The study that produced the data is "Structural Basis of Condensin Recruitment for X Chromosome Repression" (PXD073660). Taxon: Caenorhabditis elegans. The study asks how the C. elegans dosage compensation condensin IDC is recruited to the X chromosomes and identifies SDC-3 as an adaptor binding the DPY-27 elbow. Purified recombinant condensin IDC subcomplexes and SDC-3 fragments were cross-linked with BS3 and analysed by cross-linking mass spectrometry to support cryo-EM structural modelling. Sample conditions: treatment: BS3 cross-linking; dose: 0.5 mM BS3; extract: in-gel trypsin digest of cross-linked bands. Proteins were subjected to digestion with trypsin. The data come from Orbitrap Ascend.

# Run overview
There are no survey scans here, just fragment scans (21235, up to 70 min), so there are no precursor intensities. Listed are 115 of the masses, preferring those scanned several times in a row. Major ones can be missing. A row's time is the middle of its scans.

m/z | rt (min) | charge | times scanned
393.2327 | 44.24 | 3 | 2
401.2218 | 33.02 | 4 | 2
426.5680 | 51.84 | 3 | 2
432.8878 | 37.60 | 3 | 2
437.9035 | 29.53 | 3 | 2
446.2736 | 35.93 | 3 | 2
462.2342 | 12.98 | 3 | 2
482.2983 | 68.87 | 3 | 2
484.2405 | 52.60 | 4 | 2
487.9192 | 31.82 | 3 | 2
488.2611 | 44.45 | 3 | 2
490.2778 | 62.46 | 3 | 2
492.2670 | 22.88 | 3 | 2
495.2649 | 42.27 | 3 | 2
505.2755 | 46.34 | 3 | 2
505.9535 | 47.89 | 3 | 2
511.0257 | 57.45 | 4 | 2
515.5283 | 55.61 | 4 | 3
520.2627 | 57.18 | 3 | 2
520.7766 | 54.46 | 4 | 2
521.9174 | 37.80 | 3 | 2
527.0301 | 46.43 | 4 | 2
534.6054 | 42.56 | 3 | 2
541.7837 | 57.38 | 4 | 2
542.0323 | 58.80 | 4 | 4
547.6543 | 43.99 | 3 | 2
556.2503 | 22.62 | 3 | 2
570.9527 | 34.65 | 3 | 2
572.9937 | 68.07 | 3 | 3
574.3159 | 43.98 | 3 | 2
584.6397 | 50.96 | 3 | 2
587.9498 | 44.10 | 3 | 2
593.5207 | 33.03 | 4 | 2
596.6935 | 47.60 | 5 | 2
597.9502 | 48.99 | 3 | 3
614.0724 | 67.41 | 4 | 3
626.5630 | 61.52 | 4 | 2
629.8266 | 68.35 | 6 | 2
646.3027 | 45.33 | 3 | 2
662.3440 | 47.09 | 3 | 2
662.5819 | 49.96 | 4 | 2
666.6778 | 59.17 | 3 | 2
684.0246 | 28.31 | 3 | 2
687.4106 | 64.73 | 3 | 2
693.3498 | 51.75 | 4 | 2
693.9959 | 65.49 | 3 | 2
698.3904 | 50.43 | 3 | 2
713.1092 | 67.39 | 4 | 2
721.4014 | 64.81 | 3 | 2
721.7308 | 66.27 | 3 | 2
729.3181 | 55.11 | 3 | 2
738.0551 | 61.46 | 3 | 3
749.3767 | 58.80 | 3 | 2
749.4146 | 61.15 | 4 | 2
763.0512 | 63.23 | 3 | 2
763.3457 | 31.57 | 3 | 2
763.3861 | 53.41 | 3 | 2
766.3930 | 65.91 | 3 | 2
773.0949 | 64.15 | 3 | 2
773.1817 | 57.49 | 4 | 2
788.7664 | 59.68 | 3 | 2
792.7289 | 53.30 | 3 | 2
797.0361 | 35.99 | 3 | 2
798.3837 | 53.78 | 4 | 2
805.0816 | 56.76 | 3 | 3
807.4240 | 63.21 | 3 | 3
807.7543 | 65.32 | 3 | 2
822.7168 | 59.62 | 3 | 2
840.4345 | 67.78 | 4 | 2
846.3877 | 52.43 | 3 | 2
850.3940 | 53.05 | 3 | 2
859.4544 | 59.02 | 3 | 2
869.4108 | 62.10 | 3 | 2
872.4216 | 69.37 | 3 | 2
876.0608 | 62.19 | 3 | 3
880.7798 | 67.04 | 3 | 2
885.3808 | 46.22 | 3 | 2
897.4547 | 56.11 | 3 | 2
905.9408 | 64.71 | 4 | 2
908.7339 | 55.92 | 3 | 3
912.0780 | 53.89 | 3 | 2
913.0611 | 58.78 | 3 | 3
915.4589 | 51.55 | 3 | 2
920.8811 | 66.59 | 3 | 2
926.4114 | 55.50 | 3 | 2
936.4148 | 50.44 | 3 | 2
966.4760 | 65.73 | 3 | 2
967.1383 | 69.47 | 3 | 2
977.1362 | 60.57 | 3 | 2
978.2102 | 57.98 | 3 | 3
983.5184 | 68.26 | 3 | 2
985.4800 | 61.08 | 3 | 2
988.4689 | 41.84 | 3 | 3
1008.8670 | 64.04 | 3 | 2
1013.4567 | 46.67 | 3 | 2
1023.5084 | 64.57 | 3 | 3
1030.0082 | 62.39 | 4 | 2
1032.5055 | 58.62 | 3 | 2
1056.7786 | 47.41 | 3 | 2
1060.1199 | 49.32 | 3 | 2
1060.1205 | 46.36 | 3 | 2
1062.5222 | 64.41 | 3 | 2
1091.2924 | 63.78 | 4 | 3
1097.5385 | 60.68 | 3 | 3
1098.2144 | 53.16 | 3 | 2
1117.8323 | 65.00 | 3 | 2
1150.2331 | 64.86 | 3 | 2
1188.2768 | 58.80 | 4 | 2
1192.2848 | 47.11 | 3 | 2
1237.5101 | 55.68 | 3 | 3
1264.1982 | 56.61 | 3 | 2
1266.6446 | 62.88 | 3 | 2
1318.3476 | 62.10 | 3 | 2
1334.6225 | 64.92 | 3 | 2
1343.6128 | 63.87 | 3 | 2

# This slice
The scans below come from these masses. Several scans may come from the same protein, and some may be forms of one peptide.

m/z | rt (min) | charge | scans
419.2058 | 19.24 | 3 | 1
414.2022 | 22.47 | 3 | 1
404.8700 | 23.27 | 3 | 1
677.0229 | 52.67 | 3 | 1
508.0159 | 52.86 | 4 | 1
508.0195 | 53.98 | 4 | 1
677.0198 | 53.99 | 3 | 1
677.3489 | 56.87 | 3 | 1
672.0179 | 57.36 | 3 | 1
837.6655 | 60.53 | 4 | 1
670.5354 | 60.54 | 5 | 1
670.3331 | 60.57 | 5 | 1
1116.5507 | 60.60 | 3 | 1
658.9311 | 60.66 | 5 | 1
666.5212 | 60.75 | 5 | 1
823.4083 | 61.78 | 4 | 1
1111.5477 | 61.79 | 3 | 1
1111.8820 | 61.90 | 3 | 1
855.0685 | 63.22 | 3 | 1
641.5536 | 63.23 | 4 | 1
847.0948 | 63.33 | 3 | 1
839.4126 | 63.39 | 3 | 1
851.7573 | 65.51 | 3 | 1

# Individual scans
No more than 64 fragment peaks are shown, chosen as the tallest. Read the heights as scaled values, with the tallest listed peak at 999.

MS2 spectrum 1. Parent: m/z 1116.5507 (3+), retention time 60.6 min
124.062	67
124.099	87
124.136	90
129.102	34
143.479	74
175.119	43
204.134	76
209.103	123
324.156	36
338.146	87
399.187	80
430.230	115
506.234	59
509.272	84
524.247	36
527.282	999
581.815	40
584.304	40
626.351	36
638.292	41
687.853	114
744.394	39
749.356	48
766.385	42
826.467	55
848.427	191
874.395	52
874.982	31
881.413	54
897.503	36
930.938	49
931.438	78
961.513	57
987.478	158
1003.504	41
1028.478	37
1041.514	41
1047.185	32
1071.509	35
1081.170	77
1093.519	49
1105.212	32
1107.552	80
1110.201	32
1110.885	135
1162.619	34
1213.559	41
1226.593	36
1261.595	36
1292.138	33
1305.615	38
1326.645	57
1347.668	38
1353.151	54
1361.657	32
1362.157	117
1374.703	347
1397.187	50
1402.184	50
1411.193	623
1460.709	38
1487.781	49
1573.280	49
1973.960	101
Peaks accounted for: 204.134 = y2 +GK; 430.230 = y4 +PE; 527.282 = y5 +P; 626.351 = y6 +V; 826.467 = y8 +SL; 897.503 = y9 +A; 1162.619 = y11 +AH(cam); 581.815 = y11(2+); 1374.703 = y13 +PD; 687.853 = y13(2+); 1487.781 = y14 +L; 744.394 = y14(2+); 1047.185 = y28(3+); 209.103 = b2 +AH; 338.146 = b3 +E; 524.247 = b5 +SV; 638.292 = b6 +N; 766.385 = b7 +K; 881.413 = b8 +D; 1028.478 = b9 +F; 1213.559 = b11 +GQ; 1326.645 = b12 +I; 874.395 = b15(2+) +FNC(cam); 930.938 = b16(2+) +L; 1973.960 = b17 +L; 987.478 = b17(2+); 1093.519 = b19(2+) +PD; 1261.595 = b22(2+) +AH(cam)A; 1361.657 = b24(2+) +SL; 1411.193 = b25(2+) +V; 129.102 = y1-18; 509.272 = y5-18; 506.234 = b5-18; 749.356 = b7-17; 1353.151 = b24-17(2+); 1402.184 = b25-18(2+); 1110.885 = prec-17(3+); 324.156 = internal-PPE; 931.438 = b16(2+) 13C
Sequences that fit:
- AHESVNKDFGQIFNC(cam)LLPDAH(cam)ASLVPPEGK - leaning
From: Mitotic chromosome and X-chromosome-associated protein mix-1 (mix-1, Q09591), if the peptide is right

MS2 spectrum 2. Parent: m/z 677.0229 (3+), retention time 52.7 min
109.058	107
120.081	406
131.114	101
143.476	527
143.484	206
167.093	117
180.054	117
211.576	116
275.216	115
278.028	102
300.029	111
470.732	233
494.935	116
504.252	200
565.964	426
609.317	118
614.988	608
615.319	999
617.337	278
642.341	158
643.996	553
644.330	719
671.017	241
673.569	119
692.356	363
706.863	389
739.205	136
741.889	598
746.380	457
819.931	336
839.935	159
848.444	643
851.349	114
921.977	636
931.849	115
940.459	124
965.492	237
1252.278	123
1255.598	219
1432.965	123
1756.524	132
Peaks accounted for: 504.252 = y5; 617.337 = y6 +L; 746.380 = y7 +E; 940.459 = y8 +H(cam); 470.732 = y8(2+); 1255.598 = y11 +DSL; 692.356 = y12(2+) +K; 741.889 = y13(2+) +V; 819.931 = y15(2+) +GV; 848.444 = y16(2+) +G; 565.964 = y16(3+); 921.977 = y17(2+) +F; 614.988 = y17(3+); 965.492 = y18(2+) +S; 643.996 = y18(3+); 642.341 = b12(2+); 706.863 = b13(2+) +E; 839.935 = y16-17(2+); 671.017 = prec-18(3+); 120.081 = F immonium; 615.319 = y17(3+) 13C; 644.330 = y18(3+) 13C
Sequences that fit:
- VSFGGVVKDSLH(cam)ELSGGQR - fairly confident
From: Mitotic chromosome and X-chromosome-associated protein mix-1 (mix-1, Q09591)

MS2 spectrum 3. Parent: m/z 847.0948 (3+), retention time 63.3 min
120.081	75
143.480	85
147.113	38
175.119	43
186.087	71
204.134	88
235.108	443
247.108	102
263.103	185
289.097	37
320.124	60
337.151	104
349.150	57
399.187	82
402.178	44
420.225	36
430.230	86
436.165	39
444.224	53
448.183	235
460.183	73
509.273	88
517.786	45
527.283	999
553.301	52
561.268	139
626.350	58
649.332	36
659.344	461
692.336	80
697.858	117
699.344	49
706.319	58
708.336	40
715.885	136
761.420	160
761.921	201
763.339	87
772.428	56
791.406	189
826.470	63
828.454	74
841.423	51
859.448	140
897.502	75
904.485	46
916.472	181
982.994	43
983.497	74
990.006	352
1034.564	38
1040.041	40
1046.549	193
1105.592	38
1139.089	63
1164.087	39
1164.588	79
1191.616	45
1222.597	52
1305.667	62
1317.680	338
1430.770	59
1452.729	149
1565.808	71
Peaks accounted for: 147.113 = y1 +K; 204.134 = y2 +G; 430.230 = y4 +PE; 527.283 = y5 +P; 626.350 = y6 +V; 826.470 = y8 +SL; 897.502 = y9 +A; 1034.564 = y10 +H; 517.786 = y10(2+); 1105.592 = y11 +A; 553.301 = y11(2+); 1317.680 = y13 +PD; 659.344 = y13(2+); 1430.770 = y14 +L; 715.885 = y14(2+); 772.428 = y15(2+) +L; 859.448 = y16(2+) +C(pam); 916.472 = y17(2+) +N; 990.006 = y18(2+) +F; 1046.549 = y19(2+) +I; 1139.089 = y21(2+) +GQ; 263.103 = b2 +DF; 320.124 = b3 +G; 448.183 = b4 +Q; 561.268 = b5 +I; 708.336 = b6 +F; 1222.597 = b10; 509.273 = y5-18; 235.108 = a2; 841.423 = prec-17(3+); 186.087 = internal-GQ; 289.097 = internal-NC(pam); 402.178 = internal-NC(pam)L; 436.165 = internal-FNC(pam); 120.081 = F immonium
Sequences that fit:
- DFGQIFNC(pam)LLPDAHASLVPPEGK - fairly confident
From: Mitotic chromosome and X-chromosome-associated protein mix-1 (mix-1, Q09591)

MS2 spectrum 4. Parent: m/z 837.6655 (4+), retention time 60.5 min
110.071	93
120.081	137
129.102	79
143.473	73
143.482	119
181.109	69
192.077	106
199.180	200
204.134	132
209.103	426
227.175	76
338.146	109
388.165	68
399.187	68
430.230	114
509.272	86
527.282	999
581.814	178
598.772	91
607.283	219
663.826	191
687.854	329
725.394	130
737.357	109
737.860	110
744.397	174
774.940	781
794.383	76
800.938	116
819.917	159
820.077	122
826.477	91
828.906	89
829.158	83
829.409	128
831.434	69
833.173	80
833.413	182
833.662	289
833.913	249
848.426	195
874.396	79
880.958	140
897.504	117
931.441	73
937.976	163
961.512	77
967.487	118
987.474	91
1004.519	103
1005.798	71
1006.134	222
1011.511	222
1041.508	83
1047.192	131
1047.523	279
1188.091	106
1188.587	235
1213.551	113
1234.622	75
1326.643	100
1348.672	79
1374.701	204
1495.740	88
Relative to scan 3, this peptide measures about 808.37 Da heavier. The peaks in common include that scan's y2, y4, y5 and y9.
Peaks accounted for: 204.134 = y2 +GK; 430.230 = y4 +PE; 527.282 = y5 +P; 897.504 = y9; 581.814 = y11(2+) +AH(cam); 1374.701 = y13 +PD; 687.854 = y13(2+); 744.397 = y14(2+) +L; 800.938 = y15(2+) +L; 880.958 = y16(2+) +C(cam); 937.976 = y17(2+) +N; 1011.511 = y18(2+) +F; 1047.192 = y28(3+); 209.103 = b2 +AH; 338.146 = b3 +E; 1213.551 = b11; 607.283 = b11(2+); 1326.643 = b12 +I; 663.826 = b12(2+); 737.357 = b13(2+) +F; 794.383 = b14(2+) +N; 874.396 = b15(2+) +C(cam); 987.474 = b17(2+) +LL; 129.102 = y1-18; 509.272 = y5-18; 598.772 = b11-17(2+); 181.109 = a2; 833.413 = prec-17(4+); 199.180 = internal-LL-28; 227.175 = internal-LL; 388.165 = internal-NC(cam)L; 110.071 = H immonium; 120.081 = F immonium; 737.860 = b13(2+) 13C; 833.662 = prec-17(4+) 13C; 833.913 = prec-17(4+) 13C2; 1047.523 = y28(3+) 13C
Sequences that fit:
- AHESVNKDFGQIFNC(cam)LLPDAH(cam)ASLVPPEGK - leaning
From: Mitotic chromosome and X-chromosome-associated protein mix-1 (mix-1, Q09591), if the peptide is right

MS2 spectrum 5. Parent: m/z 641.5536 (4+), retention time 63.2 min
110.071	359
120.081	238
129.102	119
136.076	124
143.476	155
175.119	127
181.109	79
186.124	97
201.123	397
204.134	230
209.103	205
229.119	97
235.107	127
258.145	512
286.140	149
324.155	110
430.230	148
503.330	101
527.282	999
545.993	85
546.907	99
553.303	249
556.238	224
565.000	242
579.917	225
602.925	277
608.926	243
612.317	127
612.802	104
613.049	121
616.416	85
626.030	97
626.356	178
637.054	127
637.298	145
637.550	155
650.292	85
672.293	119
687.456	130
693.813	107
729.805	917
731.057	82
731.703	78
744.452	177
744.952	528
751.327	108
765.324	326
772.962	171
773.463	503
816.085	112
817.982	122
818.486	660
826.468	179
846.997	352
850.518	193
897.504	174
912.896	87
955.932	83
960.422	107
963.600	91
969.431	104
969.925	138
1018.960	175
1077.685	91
Peaks accounted for: 204.134 = y2 +GK; 430.230 = y4 +PE; 527.282 = y5 +P; 626.356 = y6 +V; 826.468 = y8 +SL; 897.504 = y9 +A; 553.303 = y11(2+) +AH; 912.896 = b16(2+); 969.431 = b17(2+) +L; 1018.960 = b18(2+) +V; 129.102 = y1-18; 186.124 = y2-18; 960.422 = b17-18(2+); 637.054 = prec-18(4+); 637.298 = prec-17(4+); 324.155 = internal-PPE; 110.071 = H immonium; 120.081 = F immonium; 637.550 = prec-17(4+) 13C; 969.925 = b17(2+) 13C
Sequences that fit:
- DFGQIFNC(cam)LLPDAHASLVPPEGK and a calcium ion in place of two protons (+37.947 Da), position not fixed by the fragments - tentative
From: Mitotic chromosome and X-chromosome-associated protein mix-1 (mix-1, Q09591), if the peptide is right

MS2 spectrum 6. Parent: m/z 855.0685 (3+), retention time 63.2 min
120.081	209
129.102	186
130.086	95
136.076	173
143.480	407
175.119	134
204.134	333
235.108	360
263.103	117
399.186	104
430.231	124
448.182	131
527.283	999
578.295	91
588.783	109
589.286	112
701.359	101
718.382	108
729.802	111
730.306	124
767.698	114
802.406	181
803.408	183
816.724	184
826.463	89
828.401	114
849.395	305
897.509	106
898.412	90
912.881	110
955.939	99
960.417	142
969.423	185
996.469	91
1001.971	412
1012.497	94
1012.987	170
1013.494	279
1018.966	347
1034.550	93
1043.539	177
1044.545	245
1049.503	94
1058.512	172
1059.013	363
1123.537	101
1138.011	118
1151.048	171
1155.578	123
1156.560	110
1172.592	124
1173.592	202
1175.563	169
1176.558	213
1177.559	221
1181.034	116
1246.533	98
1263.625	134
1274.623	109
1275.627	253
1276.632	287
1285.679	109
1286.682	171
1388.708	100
Against scan 3, the neutral mass is about 23.92 Da heavier. The peaks in common include that scan's b2, b4, y2, y4, y5, y8, y9 and y10. Moved by the same mass, divided by the ion's charge: scan 3's y18(2+) to 1001.971, y19(2+) to 1058.512, y21(2+) to 1151.048.
Peaks accounted for: 204.134 = y2 +GK; 430.231 = y4 +PE; 527.283 = y5 +P; 826.463 = y8 +SLV; 897.509 = y9 +A; 1034.550 = y10 +H; 1001.971 = y18(2+); 1058.512 = y19(2+) +I; 1151.048 = y21(2+) +GQ; 816.724 = y22(3+) +F; 263.103 = b2 +DF; 448.182 = b4 +GQ; 912.881 = b16(2+); 969.423 = b17(2+) +L; 1018.966 = b18(2+) +V; 129.102 = y1-18; 130.086 = y1-17; 1049.503 = y19-18(2+); 960.417 = b17-18(2+); 235.108 = a2; 849.395 = prec-17(3+); 120.081 = F immonium; 1059.013 = y19(2+) 13C
Sequences that fit:
- DFGQIFNC(cam)LLPDAHASLVPPEGK plus a calcium ion in place of two protons (+37.947 Da), site not determined - fairly confident
From: Mitotic chromosome and X-chromosome-associated protein mix-1 (mix-1, Q09591)

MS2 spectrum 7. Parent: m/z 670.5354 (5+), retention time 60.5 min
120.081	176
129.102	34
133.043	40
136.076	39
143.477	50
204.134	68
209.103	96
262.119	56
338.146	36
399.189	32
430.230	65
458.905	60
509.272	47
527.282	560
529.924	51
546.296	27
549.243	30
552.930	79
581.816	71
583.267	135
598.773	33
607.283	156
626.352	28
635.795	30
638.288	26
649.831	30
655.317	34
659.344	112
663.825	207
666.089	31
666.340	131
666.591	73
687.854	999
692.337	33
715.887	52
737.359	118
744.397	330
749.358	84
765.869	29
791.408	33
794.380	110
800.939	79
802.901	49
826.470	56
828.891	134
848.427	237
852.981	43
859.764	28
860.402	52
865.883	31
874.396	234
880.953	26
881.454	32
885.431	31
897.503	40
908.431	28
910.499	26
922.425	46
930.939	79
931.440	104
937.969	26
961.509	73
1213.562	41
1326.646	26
Peaks accounted for: nothing assigned
Sequences that fit: not identified

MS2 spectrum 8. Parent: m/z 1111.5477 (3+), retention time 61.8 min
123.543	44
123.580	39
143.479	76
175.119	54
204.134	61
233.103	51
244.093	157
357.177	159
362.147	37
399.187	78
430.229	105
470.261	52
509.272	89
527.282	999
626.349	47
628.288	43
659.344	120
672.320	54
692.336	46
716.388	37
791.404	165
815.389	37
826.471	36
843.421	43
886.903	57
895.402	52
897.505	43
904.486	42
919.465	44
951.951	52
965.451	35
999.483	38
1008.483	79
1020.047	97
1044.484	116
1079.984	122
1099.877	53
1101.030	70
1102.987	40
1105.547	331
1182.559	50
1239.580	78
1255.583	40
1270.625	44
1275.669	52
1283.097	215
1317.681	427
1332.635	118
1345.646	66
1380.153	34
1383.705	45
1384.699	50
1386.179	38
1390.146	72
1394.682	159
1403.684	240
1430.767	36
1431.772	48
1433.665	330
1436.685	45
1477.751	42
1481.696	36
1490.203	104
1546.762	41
Peaks accounted for: 204.134 = y2 +GK; 430.229 = y4 +PE; 527.282 = y5 +P; 626.349 = y6 +V; 826.471 = y8 +SL; 897.505 = y9 +A; 1317.681 = y13; 659.344 = y13(2+); 1430.767 = y14 +L; 1255.583 = b11; 628.288 = b11(2+); 815.389 = b14(2+) +IFN; 895.402 = b15(2+) +C(cam); 951.951 = b16(2+) +L; 1008.483 = b17(2+) +L; 1403.684 = b25(2+); 509.272 = y5-18; 233.103 = b2-18; 362.147 = b3-18; 999.483 = b17-18(2+); 1345.646 = b24-17(2+); 1394.682 = b25-18(2+); 1105.547 = prec-18(3+); 1431.772 = y14 13C
Sequences that fit:
- (ac)-AHESVNKDFGQIFNC(cam)LLPDAHASLVPPEGK - doubtful
From: Mitotic chromosome and X-chromosome-associated protein mix-1 (mix-1, Q09591), if the peptide is right

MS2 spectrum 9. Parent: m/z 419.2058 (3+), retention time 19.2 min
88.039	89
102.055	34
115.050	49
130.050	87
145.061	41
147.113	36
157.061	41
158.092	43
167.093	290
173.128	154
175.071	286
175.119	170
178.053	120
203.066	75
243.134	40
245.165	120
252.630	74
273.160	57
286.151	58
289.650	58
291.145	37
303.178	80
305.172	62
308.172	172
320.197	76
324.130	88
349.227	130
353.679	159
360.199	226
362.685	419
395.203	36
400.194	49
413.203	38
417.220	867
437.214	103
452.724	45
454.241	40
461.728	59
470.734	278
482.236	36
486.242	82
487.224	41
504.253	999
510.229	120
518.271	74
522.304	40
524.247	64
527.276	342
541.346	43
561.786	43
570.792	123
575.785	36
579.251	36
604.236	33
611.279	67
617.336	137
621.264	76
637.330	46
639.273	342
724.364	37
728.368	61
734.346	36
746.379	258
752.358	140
Compared with scan 2, the neutral mass is about 773.45 Da lighter. Recurring here: scan 2's y5, y6, y7 and y8(2+).
Peaks accounted for: 175.119 = y1 +R; 303.178 = y2 +Q; 360.199 = y3 +G; 417.220 = y4 +G; 504.253 = y5 +S; 252.630 = y5(2+); 617.336 = y6 +L; 746.379 = y7 +E; 470.734 = y8(2+) +H(cam); 527.276 = y9(2+) +L; 570.792 = y10(2+) +S; 203.066 = b2 +DS; 510.229 = b4 +LH(cam); 639.273 = b5 +E; 752.358 = b6 +L; 158.092 = y1-17; 286.151 = y2-17; 400.194 = y4-17; 486.242 = y5-18; 487.224 = y5-17; 728.368 = y7-18; 461.728 = y8-18(2+); 518.271 = y9-18(2+); 561.786 = y10-18(2+); 621.264 = b5-18; 734.346 = b6-18; 88.039 = a1; 175.071 = a2; 482.236 = a4; 611.279 = a5; 724.364 = a6; 413.203 = prec-18(3+); 115.050 = internal-GG; 145.061 = internal-SG; 243.134 = internal-EL; 308.172 = internal-LH(cam); 324.130 = internal-H(cam)E; 395.203 = internal-SLH(cam); 437.214 = internal-LH(cam)E; 524.247 = internal-SLH(cam)E; 102.055 = E immonium
Sequences that fit:
- DSLH(cam)ELSGGQR - fairly confident
From: Mitotic chromosome and X-chromosome-associated protein mix-1 (mix-1, Q09591)

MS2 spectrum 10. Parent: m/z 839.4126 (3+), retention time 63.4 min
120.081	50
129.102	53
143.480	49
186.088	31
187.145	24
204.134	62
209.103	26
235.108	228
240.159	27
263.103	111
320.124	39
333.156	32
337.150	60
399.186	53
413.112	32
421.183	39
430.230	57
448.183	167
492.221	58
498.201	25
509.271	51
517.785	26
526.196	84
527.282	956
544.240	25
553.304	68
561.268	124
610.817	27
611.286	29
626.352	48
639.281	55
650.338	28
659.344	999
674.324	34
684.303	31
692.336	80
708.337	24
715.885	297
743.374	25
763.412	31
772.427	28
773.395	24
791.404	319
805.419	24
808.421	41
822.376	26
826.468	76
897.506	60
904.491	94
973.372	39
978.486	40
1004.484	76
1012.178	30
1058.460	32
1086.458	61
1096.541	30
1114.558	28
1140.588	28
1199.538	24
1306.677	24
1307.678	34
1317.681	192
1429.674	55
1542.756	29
Against scan 3, the neutral mass is about 23.05 Da lighter. The peaks in common include that scan's y8, y9, y10(2+), y11(2+), y13, y13(2+), y14(2+) and y15(2+). Shifted by that mass, divided by the ion's charge: scan 3's b10 to 1199.538, y18(2+) to 978.486.
Peaks accounted for: 204.134 = y2 +GK; 430.230 = y4 +PE; 527.282 = y5 +P; 626.352 = y6 +V; 826.468 = y8 +SL; 897.506 = y9 +A; 517.785 = y10(2+) +H; 553.304 = y11(2+) +A; 610.817 = y12(2+) +D; 1317.681 = y13 +P; 659.344 = y13(2+); 715.885 = y14(2+) +L; 772.427 = y15(2+) +L; 978.486 = y18(2+) +FNC(triox); 263.103 = b2 +DF; 320.124 = b3 +G; 448.183 = b4 +Q; 561.268 = b5 +I; 708.337 = b6 +F; 822.376 = b7 +N; 973.372 = b8 +C(triox); 1086.458 = b9 +L; 1199.538 = b10 +L; 129.102 = y1-18; 509.271 = y5-18; 650.338 = y13-18(2+); 544.240 = b5-17; 235.108 = a2; 1058.460 = a9; 186.088 = internal-GQ; 209.103 = internal-AH; 333.156 = internal-FGQ; 413.112 = internal-FNC(triox); 421.183 = internal-PDAH; 492.221 = internal-PDAHA; 526.196 = internal-IFNC(triox); 120.081 = F immonium
Sequences that fit:
- DFGQIFNC(triox)LLPDAHASLVPPEGK - fairly confident
From: Mitotic chromosome and X-chromosome-associated protein mix-1 (mix-1, Q09591)

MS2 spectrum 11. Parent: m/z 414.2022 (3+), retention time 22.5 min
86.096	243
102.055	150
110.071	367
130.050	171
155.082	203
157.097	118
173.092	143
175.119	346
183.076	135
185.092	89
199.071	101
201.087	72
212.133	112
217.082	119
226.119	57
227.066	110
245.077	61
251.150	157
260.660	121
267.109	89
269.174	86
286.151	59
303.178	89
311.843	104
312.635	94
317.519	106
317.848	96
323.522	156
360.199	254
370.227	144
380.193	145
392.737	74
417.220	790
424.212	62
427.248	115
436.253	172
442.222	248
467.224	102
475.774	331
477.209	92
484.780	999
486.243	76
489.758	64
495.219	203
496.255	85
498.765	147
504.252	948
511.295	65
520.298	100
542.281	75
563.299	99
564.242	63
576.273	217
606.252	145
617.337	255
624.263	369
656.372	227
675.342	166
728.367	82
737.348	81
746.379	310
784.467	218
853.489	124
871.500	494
Compared with scan 9, this peptide measures about 15.01 Da lighter. Recurring here: that scan's y1, y2, y3, y4, y5, y6 and y7. Moved by the same mass: scan 9's b4 to 495.219, b5 to 624.263, b6 to 737.348.
Peaks accounted for: 175.119 = y1 +R; 303.178 = y2 +Q; 360.199 = y3 +G; 417.220 = y4 +G; 504.252 = y5 +S; 617.337 = y6 +L; 746.379 = y7 +E; 442.222 = y8(2+) +H; 498.765 = y9(2+) +L; 542.281 = y10(2+) +S; 245.077 = b2 +(ac)-DS; 495.219 = b4 +LH; 624.263 = b5 +E; 312.635 = b5(2+); 737.348 = b6 +L; 286.151 = y2-17; 486.243 = y5-18; 728.367 = y7-18; 489.758 = y9-18(2+); 227.066 = b2-18; 477.209 = b4-18; 606.252 = b5-18; 130.050 = a1; 217.082 = a2; 467.224 = a4; 251.150 = internal-LH; 267.109 = internal-HE; 380.193 = internal-LHE; 86.096 = L/I immonium; 102.055 = E immonium; 110.071 = H immonium
Sequences that fit:
- (ac)-DSLHELSGGQR - fairly confident
From: Mitotic chromosome and X-chromosome-associated protein mix-1 (mix-1, Q09591)

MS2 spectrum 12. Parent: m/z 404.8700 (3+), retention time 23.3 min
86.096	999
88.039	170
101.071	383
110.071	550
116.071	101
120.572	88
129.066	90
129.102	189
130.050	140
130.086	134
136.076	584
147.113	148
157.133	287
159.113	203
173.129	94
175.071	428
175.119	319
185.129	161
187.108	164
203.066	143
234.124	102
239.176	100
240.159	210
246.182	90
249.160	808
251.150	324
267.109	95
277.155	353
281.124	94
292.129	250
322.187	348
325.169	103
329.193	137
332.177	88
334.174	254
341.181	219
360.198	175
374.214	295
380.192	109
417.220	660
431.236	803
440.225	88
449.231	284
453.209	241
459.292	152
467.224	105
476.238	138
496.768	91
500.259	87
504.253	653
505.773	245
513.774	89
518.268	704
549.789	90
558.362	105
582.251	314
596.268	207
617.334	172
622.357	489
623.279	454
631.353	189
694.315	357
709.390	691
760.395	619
Against scan 9, this peptide measures about 43.01 Da lighter. Shared peaks include scan 9's b2, y1, y3, y4, y5 and y6. Moved by the same mass, divided by the ion's charge: scan 9's b5 to 596.268, y8(2+) to 449.231, y9(2+) to 505.773.
Peaks accounted for: 175.119 = y1 +R; 360.198 = y3 +GQ; 417.220 = y4 +G; 504.253 = y5 +S; 617.334 = y6 +L; 760.395 = y7 +E(me); 449.231 = y8(2+) +H; 505.773 = y9(2+) +L; 203.066 = b2 +DS; 453.209 = b4 +LH; 596.268 = b5 +E(me); 440.225 = y8-18(2+); 496.768 = y9-18(2+); 88.039 = a1; 175.071 = a2; 86.096 = L/I immonium; 101.071 = Q immonium; 110.071 = H immonium
Sequences that fit:
- DSLHE(me)LSGGQR - leaning
From: Mitotic chromosome and X-chromosome-associated protein mix-1 (mix-1, Q09591), if the peptide is right

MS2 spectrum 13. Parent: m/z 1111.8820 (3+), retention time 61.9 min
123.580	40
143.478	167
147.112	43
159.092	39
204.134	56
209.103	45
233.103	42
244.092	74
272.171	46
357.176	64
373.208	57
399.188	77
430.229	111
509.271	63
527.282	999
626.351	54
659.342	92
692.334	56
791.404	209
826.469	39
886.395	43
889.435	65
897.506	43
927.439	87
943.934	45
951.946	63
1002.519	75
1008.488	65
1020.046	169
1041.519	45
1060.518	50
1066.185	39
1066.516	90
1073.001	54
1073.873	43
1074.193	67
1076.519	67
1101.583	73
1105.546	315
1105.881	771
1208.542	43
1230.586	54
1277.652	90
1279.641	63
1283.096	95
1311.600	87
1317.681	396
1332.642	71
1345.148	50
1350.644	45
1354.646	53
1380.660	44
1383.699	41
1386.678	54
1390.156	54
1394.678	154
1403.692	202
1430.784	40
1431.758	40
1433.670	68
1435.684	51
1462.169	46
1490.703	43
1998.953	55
Peaks accounted for: nothing assigned
Sequences that fit: no confident match

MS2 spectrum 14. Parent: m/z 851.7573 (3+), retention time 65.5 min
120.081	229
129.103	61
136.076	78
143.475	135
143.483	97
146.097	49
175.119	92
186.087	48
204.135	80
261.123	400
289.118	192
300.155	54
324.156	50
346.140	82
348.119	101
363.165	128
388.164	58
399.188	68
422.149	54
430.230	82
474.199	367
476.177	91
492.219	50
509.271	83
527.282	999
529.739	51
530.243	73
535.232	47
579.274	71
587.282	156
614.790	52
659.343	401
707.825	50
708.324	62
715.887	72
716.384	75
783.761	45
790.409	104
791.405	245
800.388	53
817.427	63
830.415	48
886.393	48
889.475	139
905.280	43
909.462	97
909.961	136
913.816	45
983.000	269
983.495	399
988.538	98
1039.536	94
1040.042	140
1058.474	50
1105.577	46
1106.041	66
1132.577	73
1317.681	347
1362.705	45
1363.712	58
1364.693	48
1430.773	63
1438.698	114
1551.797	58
Peaks accounted for: 204.135 = y2 +GK; 430.230 = y4 +PE; 527.282 = y5 +P; 1317.681 = y13; 659.343 = y13(2+); 1430.773 = y14 +L; 715.887 = y14(2+); 909.462 = y17(2+) +NC(cam)L; 983.000 = y18(2+) +F; 1039.536 = y19(2+) +I; 348.119 = b3 +(fo)-DFG; 476.177 = b4 +Q; 129.103 = y1-18; 509.271 = y5-18; 324.156 = internal-PPE; 388.164 = internal-NC(cam)L; 422.149 = internal-FNC(cam); 492.219 = internal-PDAHA; 535.232 = internal-IFNC(cam); 120.081 = F immonium; 716.384 = y14(2+) 13C; 909.961 = y17(2+) 13C; 983.495 = y18(2+) 13C; 1040.042 = y19(2+) 13C
Sequences that fit:
- (fo)-DFGQIFNC(cam)LLPDAHASLVPPEGK - doubtful
From: Mitotic chromosome and X-chromosome-associated protein mix-1 (mix-1, Q09591), if the peptide is right

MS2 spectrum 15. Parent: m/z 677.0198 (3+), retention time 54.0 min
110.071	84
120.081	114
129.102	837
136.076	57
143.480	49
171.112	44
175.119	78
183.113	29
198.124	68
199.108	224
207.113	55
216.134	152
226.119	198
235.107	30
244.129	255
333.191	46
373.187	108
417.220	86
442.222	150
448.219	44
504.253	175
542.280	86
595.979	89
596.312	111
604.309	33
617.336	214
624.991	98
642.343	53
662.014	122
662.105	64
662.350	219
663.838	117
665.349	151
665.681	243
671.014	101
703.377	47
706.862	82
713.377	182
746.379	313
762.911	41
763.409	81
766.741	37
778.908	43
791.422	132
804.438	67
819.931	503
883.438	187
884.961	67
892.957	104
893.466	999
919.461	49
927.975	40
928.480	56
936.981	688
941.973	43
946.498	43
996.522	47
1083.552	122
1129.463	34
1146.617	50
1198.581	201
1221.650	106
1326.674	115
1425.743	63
The same precursor as scan 2. A modification may sit on another residue here, which would move the fragments between the two sites. Recurring here: that scan's b12(2+), b13(2+), y5, y6 and y7.
Peaks accounted for: 175.119 = y1 +R; 417.220 = y4 +GGQ; 504.253 = y5 +S; 617.336 = y6 +L; 746.379 = y7 +E; 883.438 = y8 +H; 442.222 = y8(2+); 996.522 = y9 +L; 1083.552 = y10 +S; 542.280 = y10(2+); 1198.581 = y11 +D; 1326.674 = y12 +K; 663.838 = y12(2+); 1425.743 = y13 +V; 713.377 = y13(2+); 762.911 = y14(2+) +V; 791.422 = y15(2+) +G; 819.931 = y16(2+) +G; 893.466 = y17(2+) +F; 595.979 = y17(3+); 936.981 = y18(2+) +S; 624.991 = y18(3+); 244.129 = b2 +(cam)-VS; 448.219 = b4 +FG; 604.309 = b6 +GV; 703.377 = b7 +V; 946.498 = b9 +KD; 1146.617 = b11 +SL; 642.343 = b12(2+) +H; 706.862 = b13(2+) +E; 763.409 = b14(2+) +L; 927.975 = b18(2+); 226.119 = b2-18; 373.187 = b3-18; 928.480 = b9-18; 919.461 = b18-17(2+); 129.102 = a1; 216.134 = a2; 671.014 = prec-18(3+); 207.113 = internal-SF-28; 235.107 = internal-SF; 110.071 = H immonium; 120.081 = F immonium; 596.312 = y17(3+) 13C
Sequences that fit:
- (cam)-VSFGGVVKDSLHELSGGQR - leaning
From: Mitotic chromosome and X-chromosome-associated protein mix-1 (mix-1, Q09591), if the peptide is right

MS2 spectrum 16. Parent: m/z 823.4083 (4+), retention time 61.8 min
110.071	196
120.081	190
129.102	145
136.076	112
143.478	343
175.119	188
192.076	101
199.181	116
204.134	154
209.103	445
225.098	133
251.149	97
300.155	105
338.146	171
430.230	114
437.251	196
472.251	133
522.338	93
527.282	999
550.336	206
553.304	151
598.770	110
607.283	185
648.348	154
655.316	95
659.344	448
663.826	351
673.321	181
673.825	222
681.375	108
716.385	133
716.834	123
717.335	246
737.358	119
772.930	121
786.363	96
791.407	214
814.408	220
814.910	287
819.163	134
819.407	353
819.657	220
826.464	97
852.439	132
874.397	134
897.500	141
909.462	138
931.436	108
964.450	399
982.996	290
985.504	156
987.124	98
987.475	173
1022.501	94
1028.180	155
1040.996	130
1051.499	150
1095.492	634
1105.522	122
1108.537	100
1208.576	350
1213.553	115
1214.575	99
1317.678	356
Compared with scan 6, this peptide measures about 727.42 Da heavier. The peaks in common include scan 6's y2, y4, y5, y8 and y9.
Peaks accounted for: 204.134 = y2 +GK; 430.230 = y4 +PE; 527.282 = y5 +P; 826.464 = y8 +SLV; 897.500 = y9 +A; 553.304 = y11(2+) +AH; 1317.678 = y13 +PD; 659.344 = y13(2+); 852.439 = y16(2+) +C(cam)LL; 909.462 = y17(2+) +N; 982.996 = y18(2+) +F; 1028.180 = y28(3+); 209.103 = b2 +AH; 338.146 = b3 +E; 1213.553 = b11; 607.283 = b11(2+); 663.826 = b12(2+) +I; 737.358 = b13(2+) +F; 874.397 = b15(2+) +NC(cam); 987.475 = b17(2+) +LL; 129.102 = y1-18; 598.770 = b11-17(2+); 655.316 = b12-17(2+); 819.163 = prec-17(4+); 110.071 = H immonium; 120.081 = F immonium; 819.407 = prec-17(4+) 13C; 819.657 = prec-17(4+) 13C2
Sequences that fit:
- AHESVNKDFGQIFNC(cam)LLPDAHASLVPPEGK - fairly confident
From: Mitotic chromosome and X-chromosome-associated protein mix-1 (mix-1, Q09591)

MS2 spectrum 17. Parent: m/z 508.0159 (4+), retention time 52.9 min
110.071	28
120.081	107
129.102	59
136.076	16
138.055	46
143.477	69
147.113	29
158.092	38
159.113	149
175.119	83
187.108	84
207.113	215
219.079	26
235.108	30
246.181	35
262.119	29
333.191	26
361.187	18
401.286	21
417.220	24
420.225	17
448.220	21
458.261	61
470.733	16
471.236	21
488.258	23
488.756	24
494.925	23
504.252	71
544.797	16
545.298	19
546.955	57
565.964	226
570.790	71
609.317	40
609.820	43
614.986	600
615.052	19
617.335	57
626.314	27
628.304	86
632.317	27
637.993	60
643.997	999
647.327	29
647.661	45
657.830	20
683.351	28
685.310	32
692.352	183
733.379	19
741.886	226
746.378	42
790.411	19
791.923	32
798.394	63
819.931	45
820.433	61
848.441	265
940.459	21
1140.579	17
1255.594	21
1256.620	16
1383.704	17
Same neutral mass as scan 2, at another charge and at about the same time. Recurring here: that scan's y11, y12(2+), y13(2+), y15(2+), y16(2+), y16(3+), y17(3+) and y18(3+).
Peaks accounted for: 175.119 = y1 +R; 417.220 = y4 +GGQ; 504.252 = y5 +S; 617.335 = y6 +L; 746.378 = y7 +E; 940.459 = y8 +H(cam); 470.733 = y8(2+); 1140.579 = y10 +SL; 570.790 = y10(2+); 1255.594 = y11 +D; 628.304 = y11(2+); 1383.704 = y12 +K; 692.352 = y12(2+); 741.886 = y13(2+) +V; 494.925 = y13(3+); 819.931 = y15(2+) +GV; 546.955 = y15(3+); 848.441 = y16(2+) +G; 565.964 = y16(3+); 614.986 = y17(3+) +F; 643.997 = y18(3+) +S; 187.108 = b2 +VS; 448.220 = b5 +FGG; 488.756 = b10(2+); 545.298 = b11(2+) +L; 158.092 = y1-17; 683.351 = y12-18(2+); 733.379 = y13-17(2+); 159.113 = a2; 420.225 = a5; 207.113 = internal-SF-28; 235.108 = internal-SF; 262.119 = internal-FGG; 361.187 = internal-FGGV; 110.071 = H immonium; 120.081 = F immonium; 820.433 = y15(2+) 13C
Sequences that fit:
- VSFGGVVKDSLH(cam)ELSGGQR - leaning
From: Mitotic chromosome and X-chromosome-associated protein mix-1 (mix-1, Q09591), if the peptide is right

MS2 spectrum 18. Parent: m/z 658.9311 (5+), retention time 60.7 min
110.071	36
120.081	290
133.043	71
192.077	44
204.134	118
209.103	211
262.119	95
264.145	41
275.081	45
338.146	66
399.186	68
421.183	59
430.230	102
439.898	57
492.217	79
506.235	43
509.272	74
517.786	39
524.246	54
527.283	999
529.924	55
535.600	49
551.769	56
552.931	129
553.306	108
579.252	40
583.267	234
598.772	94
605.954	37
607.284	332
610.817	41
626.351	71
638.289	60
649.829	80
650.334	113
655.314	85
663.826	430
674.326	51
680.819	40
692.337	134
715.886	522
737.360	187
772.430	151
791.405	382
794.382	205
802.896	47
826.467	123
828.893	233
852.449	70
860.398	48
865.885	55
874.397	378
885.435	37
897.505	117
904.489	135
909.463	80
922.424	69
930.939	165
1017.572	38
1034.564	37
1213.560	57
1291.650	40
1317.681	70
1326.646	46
Same neutral mass as scan 16, in a different charge state. Shared peaks include that scan's y4, y5, y8, y9, y11(2+), y13, y16(2+) and y17(2+).
Peaks accounted for: 204.134 = y2 +GK; 430.230 = y4 +PE; 527.283 = y5 +P; 264.145 = y5(2+); 626.351 = y6 +V; 826.467 = y8 +SL; 897.505 = y9 +A; 1034.564 = y10 +H; 517.786 = y10(2+); 553.306 = y11(2+) +A; 610.817 = y12(2+) +D; 1317.681 = y13 +P; 439.898 = y13(3+); 715.886 = y14(2+) +L; 772.430 = y15(2+) +L; 852.449 = y16(2+) +C(cam); 909.463 = y17(2+) +N; 209.103 = b2 +AH; 338.146 = b3 +E; 524.246 = b5 +SV; 638.289 = b6 +N; 1213.560 = b11; 607.284 = b11(2+); 1326.646 = b12 +I; 663.826 = b12(2+); 737.360 = b13(2+) +F; 794.382 = b14(2+) +N; 529.924 = b14(3+); 874.397 = b15(2+) +C(cam); 583.267 = b15(3+); 930.939 = b16(2+) +L; 509.272 = y5-18; 650.334 = y13-18(2+); 506.235 = b5-18; 598.772 = b11-17(2+); 655.314 = b12-17(2+); 865.885 = b15-17(2+); 922.424 = b16-17(2+); 262.119 = internal-FN; 275.081 = internal-NC(cam); 421.183 = internal-PDAH; 492.217 = internal-PDAHA; 579.252 = internal-PDAHAS; 110.071 = H immonium; 120.081 = F immonium; 133.043 = C(cam) immonium
Sequences that fit:
- AHESVNKDFGQIFNC(cam)LLPDAHASLVPPEGK - confident
From: Mitotic chromosome and X-chromosome-associated protein mix-1 (mix-1, Q09591)

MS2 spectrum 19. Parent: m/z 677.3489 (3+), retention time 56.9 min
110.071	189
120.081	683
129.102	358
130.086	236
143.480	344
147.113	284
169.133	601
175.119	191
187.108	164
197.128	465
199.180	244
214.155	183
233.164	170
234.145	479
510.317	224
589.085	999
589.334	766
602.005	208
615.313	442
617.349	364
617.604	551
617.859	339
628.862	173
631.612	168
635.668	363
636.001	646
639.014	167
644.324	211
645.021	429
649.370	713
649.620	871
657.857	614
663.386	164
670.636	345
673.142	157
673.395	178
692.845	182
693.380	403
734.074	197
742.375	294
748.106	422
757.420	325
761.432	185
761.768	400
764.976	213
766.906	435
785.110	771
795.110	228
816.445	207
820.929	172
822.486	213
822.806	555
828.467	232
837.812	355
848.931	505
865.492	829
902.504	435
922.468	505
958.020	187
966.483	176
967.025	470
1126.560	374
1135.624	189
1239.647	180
Peaks accounted for: 175.119 = y1 +R; 692.845 = y12(2+); 742.375 = y13(2+) +V; 848.931 = y16(2+) +GGV; 922.468 = y17(2+) +F; 615.313 = y17(3+); 644.324 = y18(3+) +S; 187.108 = b2 +VS; 110.071 = H immonium; 120.081 = F immonium
Sequences that fit:
- VSFGGVVK(cm)DSLHELSGGQR - doubtful
From: Mitotic chromosome and X-chromosome-associated protein mix-1 (mix-1, Q09591), if the peptide is right

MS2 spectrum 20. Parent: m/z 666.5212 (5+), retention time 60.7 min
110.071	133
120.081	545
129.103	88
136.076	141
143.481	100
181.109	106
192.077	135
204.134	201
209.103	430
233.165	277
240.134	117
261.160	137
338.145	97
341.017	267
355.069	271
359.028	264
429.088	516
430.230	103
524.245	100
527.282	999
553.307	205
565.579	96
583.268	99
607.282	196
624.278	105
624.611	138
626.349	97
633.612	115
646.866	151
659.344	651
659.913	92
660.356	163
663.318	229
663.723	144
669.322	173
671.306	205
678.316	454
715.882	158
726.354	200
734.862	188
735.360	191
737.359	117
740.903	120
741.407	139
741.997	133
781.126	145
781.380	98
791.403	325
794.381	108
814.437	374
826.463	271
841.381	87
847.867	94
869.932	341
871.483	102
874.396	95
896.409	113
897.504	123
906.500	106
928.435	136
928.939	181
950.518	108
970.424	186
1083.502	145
Peaks accounted for: nothing assigned
Sequences that fit: unassigned

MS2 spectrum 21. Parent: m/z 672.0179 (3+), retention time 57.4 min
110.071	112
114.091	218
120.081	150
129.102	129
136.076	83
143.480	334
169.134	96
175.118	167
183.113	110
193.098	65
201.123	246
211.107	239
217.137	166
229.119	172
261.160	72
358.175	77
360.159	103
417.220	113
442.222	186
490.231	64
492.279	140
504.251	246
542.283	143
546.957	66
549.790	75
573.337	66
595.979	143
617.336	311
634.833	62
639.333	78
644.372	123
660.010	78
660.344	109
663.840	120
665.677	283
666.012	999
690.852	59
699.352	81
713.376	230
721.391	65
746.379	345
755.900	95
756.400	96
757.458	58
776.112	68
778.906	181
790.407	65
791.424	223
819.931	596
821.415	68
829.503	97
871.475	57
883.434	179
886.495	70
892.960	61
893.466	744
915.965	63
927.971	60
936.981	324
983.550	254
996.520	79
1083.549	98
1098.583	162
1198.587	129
Against scan 2, the neutral mass is about 15.01 Da lighter. Recurring here: that scan's y5, y6 and y7. Shifted by that mass, divided by the ion's charge: that scan's b12(2+) to 634.833, b13(2+) to 699.352.
Peaks accounted for: 175.118 = y1 +R; 417.220 = y4 +GGQ; 504.251 = y5 +S; 617.336 = y6 +L; 746.379 = y7 +E; 883.434 = y8 +H; 442.222 = y8(2+); 996.520 = y9 +L; 1083.549 = y10 +S; 542.283 = y10(2+); 1198.587 = y11 +D; 663.840 = y12(2+) +K; 713.376 = y13(2+) +V; 791.424 = y15(2+) +GV; 819.931 = y16(2+) +G; 546.957 = y16(3+); 893.466 = y17(2+) +F; 595.979 = y17(3+); 936.981 = y18(2+) +S; 229.119 = b2 +(ac)-VS; 490.231 = b5 +FGG; 634.833 = b12(2+); 699.352 = b13(2+) +E; 755.900 = b14(2+) +L; 927.971 = y18-18(2+); 211.107 = b2-18; 358.175 = b3-18; 690.852 = b13-17(2+); 790.407 = b15-18(2+); 114.091 = a1; 201.123 = a2; 666.012 = prec-18(3+); 110.071 = H immonium; 120.081 = F immonium; 756.400 = b14(2+) 13C
Sequences that fit:
- (ac)-VSFGGVVKDSLHELSGGQR - fairly confident
From: Mitotic chromosome and X-chromosome-associated protein mix-1 (mix-1, Q09591)

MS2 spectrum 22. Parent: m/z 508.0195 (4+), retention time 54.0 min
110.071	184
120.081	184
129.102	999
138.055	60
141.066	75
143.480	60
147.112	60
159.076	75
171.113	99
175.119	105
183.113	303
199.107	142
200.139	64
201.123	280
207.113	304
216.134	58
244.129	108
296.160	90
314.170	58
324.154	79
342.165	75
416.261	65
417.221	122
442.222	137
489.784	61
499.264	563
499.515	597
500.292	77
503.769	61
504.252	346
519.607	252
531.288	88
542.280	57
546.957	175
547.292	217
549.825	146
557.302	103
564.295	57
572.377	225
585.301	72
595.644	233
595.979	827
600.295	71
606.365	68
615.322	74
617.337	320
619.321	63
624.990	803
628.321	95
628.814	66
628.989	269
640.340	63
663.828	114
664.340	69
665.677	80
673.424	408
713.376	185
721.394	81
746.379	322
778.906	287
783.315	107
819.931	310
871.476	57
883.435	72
Same neutral mass as scan 2, in a different charge state. A modification may sit on another residue here, which would move the fragments between the two sites. Shared peaks include scan 2's y5, y6 and y7.
Peaks accounted for: 175.119 = y1 +R; 417.221 = y4 +GGQ; 504.252 = y5 +S; 617.337 = y6 +L; 746.379 = y7 +E; 883.435 = y8 +H; 442.222 = y8(2+); 542.280 = y10(2+) +SL; 713.376 = y13(2+) +VKD; 819.931 = y16(2+) +GGV; 546.957 = y16(3+); 595.979 = y17(3+) +F; 624.990 = y18(3+) +S; 244.129 = b2 +(cam)-VS; 129.102 = a1; 216.134 = a2; 183.113 = internal-SL-18; 201.123 = internal-SL; 110.071 = H immonium; 120.081 = F immonium; 547.292 = y16(3+) 13C
Sequences that fit:
- (cam)-VSFGGVVKDSLHELSGGQR - leaning
From: Mitotic chromosome and X-chromosome-associated protein mix-1 (mix-1, Q09591), if the peptide is right

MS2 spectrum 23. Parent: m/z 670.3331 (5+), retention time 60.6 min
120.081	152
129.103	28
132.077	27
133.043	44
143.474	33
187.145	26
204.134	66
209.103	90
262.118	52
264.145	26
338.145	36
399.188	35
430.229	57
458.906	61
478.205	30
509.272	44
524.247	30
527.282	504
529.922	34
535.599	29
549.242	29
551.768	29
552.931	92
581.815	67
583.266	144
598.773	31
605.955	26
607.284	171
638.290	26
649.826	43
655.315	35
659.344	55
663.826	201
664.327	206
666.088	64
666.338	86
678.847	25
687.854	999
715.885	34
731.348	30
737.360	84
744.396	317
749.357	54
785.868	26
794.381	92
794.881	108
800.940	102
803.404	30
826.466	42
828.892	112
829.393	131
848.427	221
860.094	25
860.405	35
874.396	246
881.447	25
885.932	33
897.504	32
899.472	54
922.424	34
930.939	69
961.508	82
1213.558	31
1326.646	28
Against scan 18, the neutral mass is about 57.01 Da heavier. Shared peaks include that scan's b15(3+), b16(2+), y2, y4, y5, y5(2+), y8 and y9. Shifted by that mass, divided by the ion's charge: that scan's y11(2+) to 581.815, y13(3+) to 458.906, y14(2+) to 744.396, y15(2+) to 800.940.
Peaks accounted for: 204.134 = y2 +GK; 430.229 = y4 +PE; 527.282 = y5 +P; 264.145 = y5(2+); 826.466 = y8 +SLV; 897.504 = y9 +A; 581.815 = y11(2+) +AH(cam); 687.854 = y13(2+) +PD; 458.906 = y13(3+); 744.396 = y14(2+) +L; 800.940 = y15(2+) +L; 209.103 = b2 +AH; 338.145 = b3 +E; 524.247 = b5 +SV; 638.290 = b6 +N; 1213.558 = b11; 607.284 = b11(2+); 1326.646 = b12 +I; 663.826 = b12(2+); 737.360 = b13(2+) +F; 794.381 = b14(2+) +N; 529.922 = b14(3+); 874.396 = b15(2+) +C(cam); 583.266 = b15(3+); 930.939 = b16(2+) +L; 129.103 = y1-18; 509.272 = y5-18; 678.847 = y13-18(2+); 749.357 = b7-17; 598.773 = b11-17(2+); 655.315 = b12-17(2+); 785.868 = b14-17(2+); 922.424 = b16-17(2+); 262.118 = internal-FN; 478.205 = internal-PDAH(cam); 549.242 = internal-PDAH(cam)A; 120.081 = F immonium; 133.043 = C(cam) immonium; 664.327 = b12(2+) 13C; 794.881 = b14(2+) 13C
Sequences that fit:
- AHESVNKDFGQIFNC(cam)LLPDAH(cam)ASLVPPEGK - leaning
From: Mitotic chromosome and X-chromosome-associated protein mix-1 (mix-1, Q09591), if the peptide is right

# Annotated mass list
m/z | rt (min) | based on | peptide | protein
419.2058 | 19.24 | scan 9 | DSLH(cam)ELSGGQR | mix-1
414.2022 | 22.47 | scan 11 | (ac)-DSLHELSGGQR | mix-1
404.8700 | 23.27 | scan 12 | DSLHE(me)LSGGQR (uncertain) | mix-1, if the peptide is right
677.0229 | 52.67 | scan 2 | VSFGGVVKDSLH(cam)ELSGGQR | mix-1
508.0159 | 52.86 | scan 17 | VSFGGVVKDSLH(cam)ELSGGQR (uncertain) | mix-1, if the peptide is right
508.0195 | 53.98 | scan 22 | (cam)-VSFGGVVKDSLHELSGGQR (uncertain) | mix-1, if the peptide is right
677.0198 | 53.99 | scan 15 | (cam)-VSFGGVVKDSLHELSGGQR (uncertain) | mix-1, if the peptide is right
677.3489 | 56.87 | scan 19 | VSFGGVVK(cm)DSLHELSGGQR (only a guess) | mix-1, if the peptide is right
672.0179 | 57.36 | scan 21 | (ac)-VSFGGVVKDSLHELSGGQR | mix-1
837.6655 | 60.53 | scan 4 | AHESVNKDFGQIFNC(cam)LLPDAH(cam)ASLVPPEGK (uncertain) | mix-1, if the peptide is right
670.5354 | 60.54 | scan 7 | unlabelled | -
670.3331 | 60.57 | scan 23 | AHESVNKDFGQIFNC(cam)LLPDAH(cam)ASLVPPEGK (uncertain) | mix-1, if the peptide is right
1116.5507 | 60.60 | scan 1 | AHESVNKDFGQIFNC(cam)LLPDAH(cam)ASLVPPEGK (uncertain) | mix-1, if the peptide is right
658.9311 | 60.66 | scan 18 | AHESVNKDFGQIFNC(cam)LLPDAHASLVPPEGK | mix-1
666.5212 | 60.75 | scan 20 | unlabelled | -
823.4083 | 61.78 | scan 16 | AHESVNKDFGQIFNC(cam)LLPDAHASLVPPEGK | mix-1
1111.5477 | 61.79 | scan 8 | (ac)-AHESVNKDFGQIFNC(cam)LLPDAHASLVPPEGK (only a guess) | mix-1, if the peptide is right
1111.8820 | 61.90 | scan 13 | unlabelled | -
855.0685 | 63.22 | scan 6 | DFGQIFNC(cam)LLPDAHASLVPPEGK plus a calcium ion in place of two protons (+37.947 Da), site not determined | mix-1
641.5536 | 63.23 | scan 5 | DFGQIFNC(cam)LLPDAHASLVPPEGK plus a calcium ion in place of two protons (+37.947 Da), site not determined (only a guess) | mix-1, if the peptide is right
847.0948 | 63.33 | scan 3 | DFGQIFNC(pam)LLPDAHASLVPPEGK | mix-1
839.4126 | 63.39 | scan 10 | DFGQIFNC(triox)LLPDAHASLVPPEGK | mix-1
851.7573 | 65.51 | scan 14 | (fo)-DFGQIFNC(cam)LLPDAHASLVPPEGK (only a guess) | mix-1, if the peptide is right

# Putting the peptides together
- Scans 2, 3, 6, 9, 10, 11, 16, 18 and 21: 4 peptides of Mitotic chromosome and X-chromosome-associated protein mix-1 (mix-1, Q09591). These scans cover residues 1048-1077 and 1087-1105 of its 1244 residues. Scans 1, 4, 5, 8, 12, 14, 15, 17, 19, 22 and 23 may belong here too.